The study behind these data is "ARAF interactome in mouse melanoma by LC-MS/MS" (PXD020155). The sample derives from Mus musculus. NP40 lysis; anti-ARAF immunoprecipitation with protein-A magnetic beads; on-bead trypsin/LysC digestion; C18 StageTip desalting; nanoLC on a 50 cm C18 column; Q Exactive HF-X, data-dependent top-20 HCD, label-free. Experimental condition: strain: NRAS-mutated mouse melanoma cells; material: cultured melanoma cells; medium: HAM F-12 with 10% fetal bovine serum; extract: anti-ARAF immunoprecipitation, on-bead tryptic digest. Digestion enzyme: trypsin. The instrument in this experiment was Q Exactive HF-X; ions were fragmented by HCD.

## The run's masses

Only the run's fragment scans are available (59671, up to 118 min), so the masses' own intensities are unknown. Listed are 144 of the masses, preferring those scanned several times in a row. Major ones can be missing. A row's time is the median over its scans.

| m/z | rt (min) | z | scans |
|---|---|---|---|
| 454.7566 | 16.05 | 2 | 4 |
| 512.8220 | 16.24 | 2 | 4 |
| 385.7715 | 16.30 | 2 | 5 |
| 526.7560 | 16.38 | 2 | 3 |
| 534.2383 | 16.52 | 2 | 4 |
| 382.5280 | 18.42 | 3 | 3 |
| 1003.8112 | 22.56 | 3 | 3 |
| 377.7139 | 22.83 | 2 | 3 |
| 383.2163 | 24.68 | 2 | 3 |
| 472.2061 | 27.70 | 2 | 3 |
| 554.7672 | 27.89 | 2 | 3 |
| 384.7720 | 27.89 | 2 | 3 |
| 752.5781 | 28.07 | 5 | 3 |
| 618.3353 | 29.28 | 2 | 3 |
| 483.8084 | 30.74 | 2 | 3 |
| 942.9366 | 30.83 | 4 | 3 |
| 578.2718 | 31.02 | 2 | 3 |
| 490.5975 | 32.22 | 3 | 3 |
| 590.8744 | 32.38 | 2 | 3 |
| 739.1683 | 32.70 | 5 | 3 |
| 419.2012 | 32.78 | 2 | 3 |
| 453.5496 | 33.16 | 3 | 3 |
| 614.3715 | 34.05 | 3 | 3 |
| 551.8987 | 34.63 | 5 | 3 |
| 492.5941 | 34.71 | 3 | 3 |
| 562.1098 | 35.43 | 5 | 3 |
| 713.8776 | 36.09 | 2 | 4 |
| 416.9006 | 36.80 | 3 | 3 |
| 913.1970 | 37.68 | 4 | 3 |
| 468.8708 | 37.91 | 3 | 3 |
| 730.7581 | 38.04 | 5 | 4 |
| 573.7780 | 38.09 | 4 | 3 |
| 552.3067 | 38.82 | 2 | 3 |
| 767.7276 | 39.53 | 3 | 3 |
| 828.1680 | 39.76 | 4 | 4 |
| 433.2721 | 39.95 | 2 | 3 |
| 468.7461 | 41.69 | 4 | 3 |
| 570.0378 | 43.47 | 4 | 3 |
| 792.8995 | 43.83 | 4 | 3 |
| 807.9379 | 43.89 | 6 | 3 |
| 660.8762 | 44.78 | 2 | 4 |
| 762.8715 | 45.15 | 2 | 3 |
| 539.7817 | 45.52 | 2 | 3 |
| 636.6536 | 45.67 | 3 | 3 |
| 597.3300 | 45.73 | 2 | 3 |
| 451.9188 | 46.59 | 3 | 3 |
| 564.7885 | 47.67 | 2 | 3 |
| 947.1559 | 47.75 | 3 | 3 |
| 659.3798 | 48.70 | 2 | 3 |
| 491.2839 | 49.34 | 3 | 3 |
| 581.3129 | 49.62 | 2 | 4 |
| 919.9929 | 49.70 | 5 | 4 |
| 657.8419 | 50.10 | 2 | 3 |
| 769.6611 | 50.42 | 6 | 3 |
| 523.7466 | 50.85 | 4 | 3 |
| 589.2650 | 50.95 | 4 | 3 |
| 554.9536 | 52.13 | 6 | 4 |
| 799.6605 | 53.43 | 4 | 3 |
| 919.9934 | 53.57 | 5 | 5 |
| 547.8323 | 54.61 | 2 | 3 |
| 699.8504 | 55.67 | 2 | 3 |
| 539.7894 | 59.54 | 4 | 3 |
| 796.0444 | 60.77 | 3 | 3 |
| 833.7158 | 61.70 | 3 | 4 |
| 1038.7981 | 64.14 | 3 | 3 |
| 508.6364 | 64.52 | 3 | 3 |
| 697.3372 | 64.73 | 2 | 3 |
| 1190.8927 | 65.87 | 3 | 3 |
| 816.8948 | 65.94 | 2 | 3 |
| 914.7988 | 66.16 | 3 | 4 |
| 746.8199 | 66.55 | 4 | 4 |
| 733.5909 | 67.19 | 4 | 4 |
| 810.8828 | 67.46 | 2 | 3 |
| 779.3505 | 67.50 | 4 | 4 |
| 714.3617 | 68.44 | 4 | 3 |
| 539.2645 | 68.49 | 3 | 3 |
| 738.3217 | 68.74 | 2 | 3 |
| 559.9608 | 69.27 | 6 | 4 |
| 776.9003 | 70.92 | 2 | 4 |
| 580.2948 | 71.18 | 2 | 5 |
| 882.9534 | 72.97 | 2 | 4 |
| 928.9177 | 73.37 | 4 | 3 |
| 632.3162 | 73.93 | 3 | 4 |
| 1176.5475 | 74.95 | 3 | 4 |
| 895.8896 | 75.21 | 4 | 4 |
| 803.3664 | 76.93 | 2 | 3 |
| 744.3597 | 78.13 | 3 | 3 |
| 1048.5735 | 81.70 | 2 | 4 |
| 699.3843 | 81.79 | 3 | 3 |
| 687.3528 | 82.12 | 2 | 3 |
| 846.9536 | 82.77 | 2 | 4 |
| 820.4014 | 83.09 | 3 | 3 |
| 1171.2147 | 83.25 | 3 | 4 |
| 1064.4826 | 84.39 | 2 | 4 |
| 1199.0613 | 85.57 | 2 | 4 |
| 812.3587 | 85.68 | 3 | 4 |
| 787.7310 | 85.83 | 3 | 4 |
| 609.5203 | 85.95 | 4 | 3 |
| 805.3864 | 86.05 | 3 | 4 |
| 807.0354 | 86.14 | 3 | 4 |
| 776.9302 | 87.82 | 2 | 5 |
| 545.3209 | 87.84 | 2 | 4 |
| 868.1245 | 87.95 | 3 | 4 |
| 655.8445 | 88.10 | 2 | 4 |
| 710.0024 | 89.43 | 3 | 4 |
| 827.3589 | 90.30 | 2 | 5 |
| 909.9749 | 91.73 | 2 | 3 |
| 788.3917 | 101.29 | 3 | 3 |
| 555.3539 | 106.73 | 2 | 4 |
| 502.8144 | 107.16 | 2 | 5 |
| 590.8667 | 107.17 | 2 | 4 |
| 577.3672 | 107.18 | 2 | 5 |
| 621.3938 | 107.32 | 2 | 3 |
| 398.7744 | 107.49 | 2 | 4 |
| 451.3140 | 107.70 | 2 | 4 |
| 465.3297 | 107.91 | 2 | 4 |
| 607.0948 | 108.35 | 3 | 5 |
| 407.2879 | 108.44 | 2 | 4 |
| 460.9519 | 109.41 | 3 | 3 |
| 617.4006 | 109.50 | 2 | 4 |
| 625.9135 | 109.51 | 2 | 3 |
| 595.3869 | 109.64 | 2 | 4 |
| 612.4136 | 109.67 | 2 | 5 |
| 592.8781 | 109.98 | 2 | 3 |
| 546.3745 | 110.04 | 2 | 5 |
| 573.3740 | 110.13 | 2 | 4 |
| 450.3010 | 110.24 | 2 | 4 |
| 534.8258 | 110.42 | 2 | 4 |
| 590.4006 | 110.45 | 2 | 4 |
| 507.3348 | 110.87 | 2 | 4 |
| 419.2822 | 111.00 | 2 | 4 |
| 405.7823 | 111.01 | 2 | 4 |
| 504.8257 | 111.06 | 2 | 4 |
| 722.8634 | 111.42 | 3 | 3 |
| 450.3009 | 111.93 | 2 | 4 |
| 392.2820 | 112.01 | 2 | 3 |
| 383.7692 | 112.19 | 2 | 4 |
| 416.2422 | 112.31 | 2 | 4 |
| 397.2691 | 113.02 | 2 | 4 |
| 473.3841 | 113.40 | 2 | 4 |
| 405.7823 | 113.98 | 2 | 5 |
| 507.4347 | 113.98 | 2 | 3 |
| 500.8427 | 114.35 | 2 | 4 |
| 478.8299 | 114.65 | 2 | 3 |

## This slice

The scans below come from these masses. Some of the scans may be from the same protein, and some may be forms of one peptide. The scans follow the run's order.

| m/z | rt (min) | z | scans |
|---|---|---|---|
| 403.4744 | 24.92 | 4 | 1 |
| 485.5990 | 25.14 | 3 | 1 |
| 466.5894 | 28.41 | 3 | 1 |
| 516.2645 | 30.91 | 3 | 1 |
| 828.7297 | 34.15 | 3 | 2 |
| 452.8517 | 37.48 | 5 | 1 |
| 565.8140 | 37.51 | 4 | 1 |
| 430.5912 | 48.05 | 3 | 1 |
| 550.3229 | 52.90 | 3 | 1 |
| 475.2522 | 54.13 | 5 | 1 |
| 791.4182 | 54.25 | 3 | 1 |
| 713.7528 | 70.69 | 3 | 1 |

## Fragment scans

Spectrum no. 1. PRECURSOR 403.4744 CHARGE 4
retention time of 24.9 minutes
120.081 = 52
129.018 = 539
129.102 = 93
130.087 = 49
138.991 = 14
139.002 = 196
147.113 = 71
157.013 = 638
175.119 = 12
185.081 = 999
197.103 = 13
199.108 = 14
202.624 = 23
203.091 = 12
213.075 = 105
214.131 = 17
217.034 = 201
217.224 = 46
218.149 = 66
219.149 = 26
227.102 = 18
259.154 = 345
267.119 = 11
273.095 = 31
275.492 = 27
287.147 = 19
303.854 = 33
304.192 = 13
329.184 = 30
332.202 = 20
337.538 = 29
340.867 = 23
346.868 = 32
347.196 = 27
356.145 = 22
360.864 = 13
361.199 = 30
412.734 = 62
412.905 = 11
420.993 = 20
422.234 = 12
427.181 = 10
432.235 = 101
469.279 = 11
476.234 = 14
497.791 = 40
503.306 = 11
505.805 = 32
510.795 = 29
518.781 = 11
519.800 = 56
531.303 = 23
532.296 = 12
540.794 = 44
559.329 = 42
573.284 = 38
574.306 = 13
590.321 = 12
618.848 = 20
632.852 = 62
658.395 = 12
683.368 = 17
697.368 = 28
Suggested sequence: GRFAVHRITPEEAK
Chance of being right: 99%
Competing matches: n/a
From: Small ribosomal subunit protein eS4 (Rps4x, P62702)
Assigned peaks: 120.081 Imm-F | 129.102 y_1-H2O | 130.087 y_1-NH3 | 147.113 y_1 | 197.103 b_2-NH3 | 214.131 b_2 | 218.149 y_2 | 275.492 b_7+++ | 287.147 y_5++ | 329.184 y_3-H2O | 346.868 b_9+++ | 347.196 y_3 | 356.145 internal-PEE | 360.864 y_9+++ | 361.199 b_3 | 412.734 b_7++ | 422.234 b_11+++ | 427.181 internal-PEEA | 432.235 b_4 | 469.279 b_8++ | 476.234 y_4 | 503.306 a_5 | 510.795 b_9-H2O++ | 519.800 b_9++ | 531.303 b_5 | 540.794 y_9++ | 559.329 b_10-H2O++ | 573.284 y_5 | 590.321 y_10++ | 632.852 b_11++ | 697.368 b_12++

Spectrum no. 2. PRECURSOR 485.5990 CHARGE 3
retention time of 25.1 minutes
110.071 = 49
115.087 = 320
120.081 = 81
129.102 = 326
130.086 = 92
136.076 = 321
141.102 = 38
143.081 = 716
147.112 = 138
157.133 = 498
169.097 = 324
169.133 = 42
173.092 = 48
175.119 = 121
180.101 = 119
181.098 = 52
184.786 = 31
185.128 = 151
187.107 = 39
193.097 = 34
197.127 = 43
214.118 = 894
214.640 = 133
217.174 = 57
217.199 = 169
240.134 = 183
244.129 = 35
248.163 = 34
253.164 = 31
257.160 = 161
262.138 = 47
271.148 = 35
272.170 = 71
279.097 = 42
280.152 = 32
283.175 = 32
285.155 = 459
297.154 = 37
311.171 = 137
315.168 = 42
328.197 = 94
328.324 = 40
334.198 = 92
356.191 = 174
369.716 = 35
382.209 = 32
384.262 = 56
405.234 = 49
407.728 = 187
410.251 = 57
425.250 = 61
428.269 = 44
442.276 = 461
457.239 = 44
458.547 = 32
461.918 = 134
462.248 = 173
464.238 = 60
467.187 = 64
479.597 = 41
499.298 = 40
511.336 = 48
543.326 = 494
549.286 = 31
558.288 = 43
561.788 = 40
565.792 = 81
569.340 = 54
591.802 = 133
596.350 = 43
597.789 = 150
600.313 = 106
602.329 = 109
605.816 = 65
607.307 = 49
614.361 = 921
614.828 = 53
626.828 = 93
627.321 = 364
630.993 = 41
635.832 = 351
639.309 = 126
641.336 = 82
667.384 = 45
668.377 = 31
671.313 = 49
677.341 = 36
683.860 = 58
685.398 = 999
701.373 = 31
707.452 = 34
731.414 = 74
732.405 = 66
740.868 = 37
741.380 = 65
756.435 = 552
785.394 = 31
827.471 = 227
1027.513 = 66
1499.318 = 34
Suggested sequence: ALAGGRDLSADRPR
Chance of being right: 99%
Competing matches: n/a
From: mRNA decay activator protein ZFP36L1 (Zfp36l1, P23950)
Assigned peaks: 157.133 a_2 | 175.119 y_1 | 185.128 b_2 | 214.640 y_3++ | 272.170 y_2 | 407.728 y_7++ | 428.269 y_3 | 461.918 y_13+++ | 462.248 y_13+++ iso1 | 479.597 p-H2O+++ | 591.802 y_11-NH3++ | 600.313 y_11++ | 626.828 y_12-H2O++ | 627.321 y_12-NH3++ | 635.832 y_12++ | 641.336 b_7 | 683.860 y_13-NH3++ | 701.373 y_6 | 1027.513 b_11

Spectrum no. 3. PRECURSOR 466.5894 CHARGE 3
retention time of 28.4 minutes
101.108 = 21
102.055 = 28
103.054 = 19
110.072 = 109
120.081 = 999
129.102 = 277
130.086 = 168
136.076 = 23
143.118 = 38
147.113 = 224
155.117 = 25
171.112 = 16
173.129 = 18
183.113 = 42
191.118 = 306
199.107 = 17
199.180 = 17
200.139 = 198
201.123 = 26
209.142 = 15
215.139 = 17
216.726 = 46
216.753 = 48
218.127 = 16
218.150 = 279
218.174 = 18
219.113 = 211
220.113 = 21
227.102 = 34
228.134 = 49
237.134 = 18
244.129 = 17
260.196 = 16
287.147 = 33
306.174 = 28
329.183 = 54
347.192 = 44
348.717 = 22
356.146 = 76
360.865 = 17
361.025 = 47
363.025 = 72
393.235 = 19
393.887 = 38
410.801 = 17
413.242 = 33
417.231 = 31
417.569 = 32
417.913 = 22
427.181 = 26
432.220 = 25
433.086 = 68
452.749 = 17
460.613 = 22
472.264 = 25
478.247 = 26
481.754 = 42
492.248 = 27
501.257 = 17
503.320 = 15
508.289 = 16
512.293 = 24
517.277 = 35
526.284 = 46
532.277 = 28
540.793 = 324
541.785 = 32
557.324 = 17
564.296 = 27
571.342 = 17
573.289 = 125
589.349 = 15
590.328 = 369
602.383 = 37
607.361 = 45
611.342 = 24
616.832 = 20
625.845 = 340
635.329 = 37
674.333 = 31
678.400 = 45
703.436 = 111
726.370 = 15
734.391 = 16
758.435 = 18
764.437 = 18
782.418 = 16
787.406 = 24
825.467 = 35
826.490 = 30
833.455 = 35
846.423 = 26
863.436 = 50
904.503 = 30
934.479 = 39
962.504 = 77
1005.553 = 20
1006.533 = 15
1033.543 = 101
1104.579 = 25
Compared with scan 1, this peptide measures about 213.12 Da lighter. The peaks in common include scan 1's y_1, y_2, y_3, y_5, y_5++, y_9++, y_9+++ and y_10++. Shifted by that mass, divided by the ion's charge: that scan's b_4 to 219.113 (b_2 here), b_7++ to 306.174 (b_5++ here), b_9++ to 413.242 (b_7++ here), b_11++ to 526.284 (b_9++ here).
Suggested sequence: FAVHRITPEEAK
Chance of being right: 99%
Competing matches: n/a
From: Small ribosomal subunit protein eS4 (Rps4x, P62702)
Assigned peaks: 101.108 Imm-K | 102.055 Imm-E | 110.072 Imm-H | 120.081 Imm-F | 129.102 y_1-H2O | 130.086 y_1-NH3 | 143.118 internal-AV-CO | 147.113 y_1 | 171.112 internal-AV | 191.118 a_2 | 199.107 internal-TP | 200.139 y_2-H2O | 201.123 y_2-NH3 | 209.142 internal-VH-CO | 215.139 internal-IT | 218.150 y_2 | 219.113 b_2 | 227.102 internal-PE | 237.134 internal-VH | 287.147 y_5++ | 306.174 b_5++ | 329.183 y_3-H2O | 347.192 y_3 | 356.146 internal-PEE | 360.865 y_9+++ | 393.235 internal-VHR | 393.887 y_10+++ | 413.242 b_7++ | 417.569 y_11+++ | 427.181 internal-PEEA | 472.264 y_8++ | 517.277 b_9-H2O++ | 526.284 b_9++ | 532.277 y_9-NH3++ | 540.793 y_9++ | 573.289 y_5 | 590.328 y_10++ | 611.342 b_5 | 625.845 y_11++ | 674.333 y_6 | 825.467 b_7
Further peaks fit a co-eluting peptide: M[Oxidation]RIFAPNHVVAK (3+, m/z 466.93): 564.296 b_4 | 635.329 b_5 | 764.437 y_7 | 846.423 b_7

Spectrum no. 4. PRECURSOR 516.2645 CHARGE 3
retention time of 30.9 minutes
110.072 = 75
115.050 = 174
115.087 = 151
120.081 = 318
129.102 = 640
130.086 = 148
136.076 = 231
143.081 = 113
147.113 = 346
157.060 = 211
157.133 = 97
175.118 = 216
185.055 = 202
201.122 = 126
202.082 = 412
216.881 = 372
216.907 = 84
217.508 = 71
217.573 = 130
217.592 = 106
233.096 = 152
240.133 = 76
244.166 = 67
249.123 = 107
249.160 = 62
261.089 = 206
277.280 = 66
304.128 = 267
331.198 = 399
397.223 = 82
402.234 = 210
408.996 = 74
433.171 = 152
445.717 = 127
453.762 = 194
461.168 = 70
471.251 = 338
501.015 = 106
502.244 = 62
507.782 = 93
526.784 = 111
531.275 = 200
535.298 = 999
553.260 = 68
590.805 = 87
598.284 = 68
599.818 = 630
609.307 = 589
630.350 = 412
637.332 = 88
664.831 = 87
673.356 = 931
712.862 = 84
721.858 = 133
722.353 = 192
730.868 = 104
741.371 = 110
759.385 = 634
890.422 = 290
Suggested sequence: SNFEYLRGNYRK
Chance of being right: 99%
Competing matches: n/a
From: CCR4-NOT transcription complex subunit 10 (Cnot10, Q8BH15)
Assigned peaks: 120.081 Imm-F | 129.102 y_1-H2O | 130.086 y_1-NH3 | 136.076 Imm-Y | 147.113 y_1 | 185.055 b_2-NH3 | 202.082 b_2 | 397.223 y_6++ | 453.762 y_7++ | 461.168 b_4-NH3 | 526.784 y_8-NH3++ | 535.298 y_8++ | 590.805 y_9-H2O++ | 599.818 y_9++ | 637.332 y_5 | 664.831 y_10-NH3++ | 673.356 y_10++ | 721.858 y_11-NH3++ | 722.353 y_11-NH3++ iso1
Further peaks fit a co-eluting peptide: AAMEVEAPSK (2+, m/z 516.76): 143.081 b_2 | 331.198 y_3 | 402.234 y_4 | 531.275 y_5 | 759.385 y_7 | 890.422 y_8

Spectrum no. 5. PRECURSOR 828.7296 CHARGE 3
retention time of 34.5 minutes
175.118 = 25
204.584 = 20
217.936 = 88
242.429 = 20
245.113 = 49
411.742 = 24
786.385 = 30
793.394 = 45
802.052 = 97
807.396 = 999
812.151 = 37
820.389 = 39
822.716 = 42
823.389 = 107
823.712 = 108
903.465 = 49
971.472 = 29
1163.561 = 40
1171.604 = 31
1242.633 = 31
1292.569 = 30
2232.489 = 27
Suggested sequence: not identified

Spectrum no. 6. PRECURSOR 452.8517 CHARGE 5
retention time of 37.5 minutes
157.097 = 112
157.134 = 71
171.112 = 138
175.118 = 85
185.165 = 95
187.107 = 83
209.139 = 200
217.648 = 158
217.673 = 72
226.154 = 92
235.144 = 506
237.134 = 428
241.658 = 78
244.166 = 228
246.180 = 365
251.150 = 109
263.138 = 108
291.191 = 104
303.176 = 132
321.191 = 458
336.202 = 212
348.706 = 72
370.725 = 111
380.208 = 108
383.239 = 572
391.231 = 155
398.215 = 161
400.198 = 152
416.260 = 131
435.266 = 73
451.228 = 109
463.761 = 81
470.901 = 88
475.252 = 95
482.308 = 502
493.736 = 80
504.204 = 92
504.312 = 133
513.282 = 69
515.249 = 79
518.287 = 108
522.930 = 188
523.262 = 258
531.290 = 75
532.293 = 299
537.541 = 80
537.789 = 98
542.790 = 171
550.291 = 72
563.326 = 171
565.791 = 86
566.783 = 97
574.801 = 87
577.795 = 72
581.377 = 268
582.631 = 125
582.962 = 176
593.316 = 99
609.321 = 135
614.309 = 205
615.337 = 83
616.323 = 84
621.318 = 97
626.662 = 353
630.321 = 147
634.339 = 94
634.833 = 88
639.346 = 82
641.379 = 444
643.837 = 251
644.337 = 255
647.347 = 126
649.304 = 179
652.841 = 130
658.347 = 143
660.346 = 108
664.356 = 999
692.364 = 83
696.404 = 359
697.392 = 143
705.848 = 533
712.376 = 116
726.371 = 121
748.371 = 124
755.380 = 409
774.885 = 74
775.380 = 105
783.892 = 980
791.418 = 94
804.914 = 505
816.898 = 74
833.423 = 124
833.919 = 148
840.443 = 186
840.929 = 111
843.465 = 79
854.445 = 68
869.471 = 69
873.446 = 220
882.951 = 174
Suggested sequence: IGVITNRERHPGSFDVVHVK
Chance of being right: 90%
Competing matches: n/a
From: Small ribosomal subunit protein eS4 (Rps4x, P62702)
Assigned peaks: 171.112 b_2 | 241.658 y_4++ | 246.180 y_2 | 291.191 y_5++ | 336.202 internal-VVH | 348.706 y_6++ | 383.239 y_3 | 451.228 internal-DVVH | 482.308 y_4 | 542.790 y_10++ | 581.377 y_5 | 626.662 b_17+++ | 664.356 y_17+++ | 696.404 y_6 | 840.443 b_15++ | 843.465 y_7

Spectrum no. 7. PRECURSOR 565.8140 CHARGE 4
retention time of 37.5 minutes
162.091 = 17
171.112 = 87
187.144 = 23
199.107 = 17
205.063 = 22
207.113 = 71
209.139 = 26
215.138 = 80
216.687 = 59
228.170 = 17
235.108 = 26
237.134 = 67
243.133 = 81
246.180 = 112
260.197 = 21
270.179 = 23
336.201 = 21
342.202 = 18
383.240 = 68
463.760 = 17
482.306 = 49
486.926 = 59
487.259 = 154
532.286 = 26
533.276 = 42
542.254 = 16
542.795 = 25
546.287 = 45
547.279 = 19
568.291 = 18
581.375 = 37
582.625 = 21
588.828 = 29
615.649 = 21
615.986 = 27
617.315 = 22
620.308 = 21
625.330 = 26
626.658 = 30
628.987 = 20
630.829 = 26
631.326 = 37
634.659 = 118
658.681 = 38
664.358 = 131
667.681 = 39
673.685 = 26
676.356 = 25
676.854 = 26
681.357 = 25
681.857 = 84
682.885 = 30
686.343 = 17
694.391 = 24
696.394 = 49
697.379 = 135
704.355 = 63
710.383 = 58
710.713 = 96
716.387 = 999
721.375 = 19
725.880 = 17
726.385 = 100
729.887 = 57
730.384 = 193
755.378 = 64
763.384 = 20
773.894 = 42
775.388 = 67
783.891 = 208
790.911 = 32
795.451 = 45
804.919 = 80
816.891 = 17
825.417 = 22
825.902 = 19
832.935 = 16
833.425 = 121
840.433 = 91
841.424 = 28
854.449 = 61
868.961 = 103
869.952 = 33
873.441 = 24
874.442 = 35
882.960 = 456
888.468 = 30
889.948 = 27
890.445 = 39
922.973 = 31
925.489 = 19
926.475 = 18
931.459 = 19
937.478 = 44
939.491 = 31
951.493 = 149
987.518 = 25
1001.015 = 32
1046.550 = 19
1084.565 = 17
The same neutral mass as scan 6, at another charge and at about the same time. Shared peaks include that scan's b_15++, y_2, y_3, y_4, y_5, y_6, y_10++ and y_17+++.
Suggested sequence: IGVITNRERHPGSFDVVHVK
Chance of being right: 99%
Competing matches: n/a
From: Small ribosomal subunit protein eS4 (Rps4x, P62702)
Assigned peaks: 171.112 b_2 | 228.170 y_2-H2O | 246.180 y_2 | 270.179 b_3 | 336.201 internal-VVH | 383.240 y_3 | 482.306 y_4 | 542.795 y_10++ | 581.375 y_5 | 588.828 b_10++ | 626.658 y_16+++ | 664.358 y_17+++ | 696.394 y_6 | 697.379 y_18+++ | 716.387 y_19+++ | 840.433 b_15++ | 939.491 b_17++ | 987.518 y_9 | 1084.565 y_10

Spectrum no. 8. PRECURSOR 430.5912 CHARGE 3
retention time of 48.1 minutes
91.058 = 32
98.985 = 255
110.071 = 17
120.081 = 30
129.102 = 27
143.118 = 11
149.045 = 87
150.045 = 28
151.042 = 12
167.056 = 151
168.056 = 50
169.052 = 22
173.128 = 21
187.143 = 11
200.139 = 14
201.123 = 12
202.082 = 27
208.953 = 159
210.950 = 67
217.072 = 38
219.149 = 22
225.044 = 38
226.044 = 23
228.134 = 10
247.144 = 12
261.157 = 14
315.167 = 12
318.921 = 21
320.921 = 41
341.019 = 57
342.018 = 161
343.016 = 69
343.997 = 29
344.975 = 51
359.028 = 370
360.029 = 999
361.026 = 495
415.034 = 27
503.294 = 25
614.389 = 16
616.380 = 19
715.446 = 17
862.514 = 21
Suggested sequence: LSNIFVIGKGNK
Chance of being right: 90%
Competing matches: n/a
From: Small ribosomal subunit protein eS4 (Rps4x, P62702)
Assigned peaks: 120.081 Imm-F | 129.102 y_1-H2O | 173.128 a_2 | 201.123 b_2 | 261.157 y_2 | 315.167 b_3 | 503.294 y_5 | 616.380 y_6 | 715.446 y_7 | 862.514 y_8

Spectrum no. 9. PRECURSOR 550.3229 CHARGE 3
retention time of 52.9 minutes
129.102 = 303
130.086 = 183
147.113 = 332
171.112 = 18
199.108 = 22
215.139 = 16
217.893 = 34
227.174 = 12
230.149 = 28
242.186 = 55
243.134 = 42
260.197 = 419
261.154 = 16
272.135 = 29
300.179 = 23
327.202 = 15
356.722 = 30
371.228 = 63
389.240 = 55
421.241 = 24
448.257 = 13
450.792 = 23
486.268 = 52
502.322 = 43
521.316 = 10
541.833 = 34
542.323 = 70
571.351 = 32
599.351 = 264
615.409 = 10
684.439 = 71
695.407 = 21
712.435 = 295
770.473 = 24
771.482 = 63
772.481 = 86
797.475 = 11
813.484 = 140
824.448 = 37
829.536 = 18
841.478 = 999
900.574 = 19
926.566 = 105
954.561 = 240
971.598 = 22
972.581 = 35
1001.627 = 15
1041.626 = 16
Suggested sequence: KLEDLLEKSFSLVK
Chance of being right: 90%
Competing matches: n/a
From: Negative elongation factor B (Nelfb, Q8C4Y3)
Assigned peaks: 129.102 y_1-H2O | 130.086 y_1-NH3 | 147.113 y_1 | 215.139 y_4-NH3++ | 242.186 b_2 | 300.179 b_5++ | 356.722 b_6++ | 371.228 b_3 | 421.241 b_7++ | 486.268 b_4 | 571.351 a_5 | 599.351 b_5 | 684.439 a_6 | 695.407 b_6-NH3 | 712.435 b_6 | 813.484 a_7 | 824.448 b_7-NH3 | 841.478 b_7

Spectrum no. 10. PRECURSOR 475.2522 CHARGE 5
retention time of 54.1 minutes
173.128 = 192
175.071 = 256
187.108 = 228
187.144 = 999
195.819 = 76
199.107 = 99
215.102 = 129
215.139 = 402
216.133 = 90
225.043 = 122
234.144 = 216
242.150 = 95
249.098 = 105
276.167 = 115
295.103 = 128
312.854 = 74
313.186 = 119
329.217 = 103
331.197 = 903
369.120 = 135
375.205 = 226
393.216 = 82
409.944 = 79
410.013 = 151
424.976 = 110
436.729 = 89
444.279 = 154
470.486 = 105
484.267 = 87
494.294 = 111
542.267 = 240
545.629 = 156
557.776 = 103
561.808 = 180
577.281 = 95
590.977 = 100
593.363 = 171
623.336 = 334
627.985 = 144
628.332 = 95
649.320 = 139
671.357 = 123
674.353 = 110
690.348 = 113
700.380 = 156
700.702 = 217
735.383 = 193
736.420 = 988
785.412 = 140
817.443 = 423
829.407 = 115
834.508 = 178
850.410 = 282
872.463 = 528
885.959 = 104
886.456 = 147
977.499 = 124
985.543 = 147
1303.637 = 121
Suggested sequence: VSSSIQHPETALHISGFHLPSK
Chance of being right: 99%
Competing matches: n/a
From: RNA-binding protein NOB1 (Nob1, Q8BW10)
Assigned peaks: 187.108 b_2 | 216.133 y_2-H2O | 234.144 y_2 | 313.186 y_3-H2O | 331.197 y_3 | 393.216 y_7++ | 436.729 y_8++ | 444.279 y_4 | 484.267 y_9-H2O++ | 561.808 y_10++ | 590.977 y_16+++ | 671.357 y_18+++ | 700.380 y_19+++ | 785.412 b_15-H2O++ | 817.443 y_15++ | 872.463 y_8 | 885.959 y_16++ | 886.456 y_16++ iso1 | 985.543 y_9

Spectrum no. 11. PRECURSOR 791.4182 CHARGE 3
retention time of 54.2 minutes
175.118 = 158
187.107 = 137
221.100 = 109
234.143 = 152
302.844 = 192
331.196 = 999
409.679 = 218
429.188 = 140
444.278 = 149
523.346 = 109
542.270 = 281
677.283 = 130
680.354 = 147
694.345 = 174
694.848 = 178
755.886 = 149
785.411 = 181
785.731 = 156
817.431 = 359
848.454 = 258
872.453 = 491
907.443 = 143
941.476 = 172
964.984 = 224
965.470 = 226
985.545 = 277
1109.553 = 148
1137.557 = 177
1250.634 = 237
The same neutral mass as scan 10, at another charge and at about the same time. Shared peaks include that scan's b_2, y_2, y_3, y_4, y_8, y_9 and y_15++.
Suggested sequence: VSSSIQHPETALHISGFHLPSK
Chance of being right: 90%
Competing matches: n/a
From: RNA-binding protein NOB1 (Nob1, Q8BW10)
Assigned peaks: 187.107 b_2 | 234.143 y_2 | 331.196 y_3 | 429.188 internal-SGFH | 444.278 y_4 | 694.345 b_13++ | 694.848 b_13++ iso1 | 785.411 p-H2O+++ | 785.731 p-NH3+++ | 817.431 y_15++ | 872.453 y_8 | 941.476 y_17-NH3++ | 964.984 b_18++ | 965.470 b_9 | 985.545 y_9 | 1109.553 a_11 | 1137.557 b_11 | 1250.634 b_12

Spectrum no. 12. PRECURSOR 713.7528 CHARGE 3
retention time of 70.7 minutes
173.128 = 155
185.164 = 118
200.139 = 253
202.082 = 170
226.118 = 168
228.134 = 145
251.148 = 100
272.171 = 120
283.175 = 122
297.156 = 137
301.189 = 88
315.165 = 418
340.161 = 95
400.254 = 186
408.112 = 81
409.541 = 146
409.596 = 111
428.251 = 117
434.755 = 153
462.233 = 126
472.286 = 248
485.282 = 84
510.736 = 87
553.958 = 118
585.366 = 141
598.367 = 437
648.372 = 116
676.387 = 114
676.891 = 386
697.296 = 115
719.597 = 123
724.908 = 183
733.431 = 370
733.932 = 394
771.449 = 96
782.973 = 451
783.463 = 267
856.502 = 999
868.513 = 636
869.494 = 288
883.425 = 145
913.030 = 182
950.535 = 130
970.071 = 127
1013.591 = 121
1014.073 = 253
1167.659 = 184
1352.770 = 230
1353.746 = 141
Suggested sequence: LSNIFVIGKGNKPWISLPR
Chance of being right: 99%
Competing matches: n/a
From: Small ribosomal subunit protein eS4 (Rps4x, P62702)
Assigned peaks: 173.128 a_2 | 202.082 internal-SN | 228.134 y_4-NH3++ | 272.171 y_2 | 297.156 b_3-H2O | 315.165 b_3 | 400.254 a_4 | 428.251 b_4 | 434.755 y_7++ | 462.233 internal-SNIF | 472.286 y_4 | 585.366 y_5 | 648.372 y_11++ | 676.387 b_13-NH3++ | 676.891 y_12++ | 733.431 y_13++ | 733.932 y_13++ iso1 | 771.449 y_6 | 782.973 y_14++ | 856.502 y_15++ | 868.513 y_7 | 869.494 b_16-NH3++ | 913.030 y_16++ | 970.071 y_17++ | 1013.591 y_18++ | 1167.659 y_10 | 1352.770 y_12

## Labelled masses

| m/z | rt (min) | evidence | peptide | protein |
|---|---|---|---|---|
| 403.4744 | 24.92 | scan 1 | GRFAVHRITPEEAK | Rps4x |
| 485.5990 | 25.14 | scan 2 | ALAGGRDLSADRPR | Zfp36l1 |
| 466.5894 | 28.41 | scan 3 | FAVHRITPEEAK | Rps4x |
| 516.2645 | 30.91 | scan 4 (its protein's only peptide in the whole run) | SNFEYLRGNYRK | Cnot10 (rests on one peptide) |
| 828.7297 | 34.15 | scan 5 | no label | - |
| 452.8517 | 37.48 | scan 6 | IGVITNRERHPGSFDVVHVK | Rps4x |
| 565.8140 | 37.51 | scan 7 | IGVITNRERHPGSFDVVHVK | Rps4x |
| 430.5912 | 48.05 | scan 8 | LSNIFVIGKGNK | Rps4x |
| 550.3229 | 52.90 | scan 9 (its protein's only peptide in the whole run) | KLEDLLEKSFSLVK | Nelfb (rests on one peptide) |
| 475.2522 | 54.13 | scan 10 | VSSSIQHPETALHISGFHLPSK | Nob1 |
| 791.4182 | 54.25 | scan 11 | VSSSIQHPETALHISGFHLPSK | Nob1 |
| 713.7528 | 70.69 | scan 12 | LSNIFVIGKGNKPWISLPR | Rps4x |

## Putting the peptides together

- Scans 1, 3, 6, 7, 8 and 12: 5 peptides of Small ribosomal subunit protein eS4 (Rps4x, P62702). These scans cover residues 107-120, 192-211 and 222-240 of its 263 residues.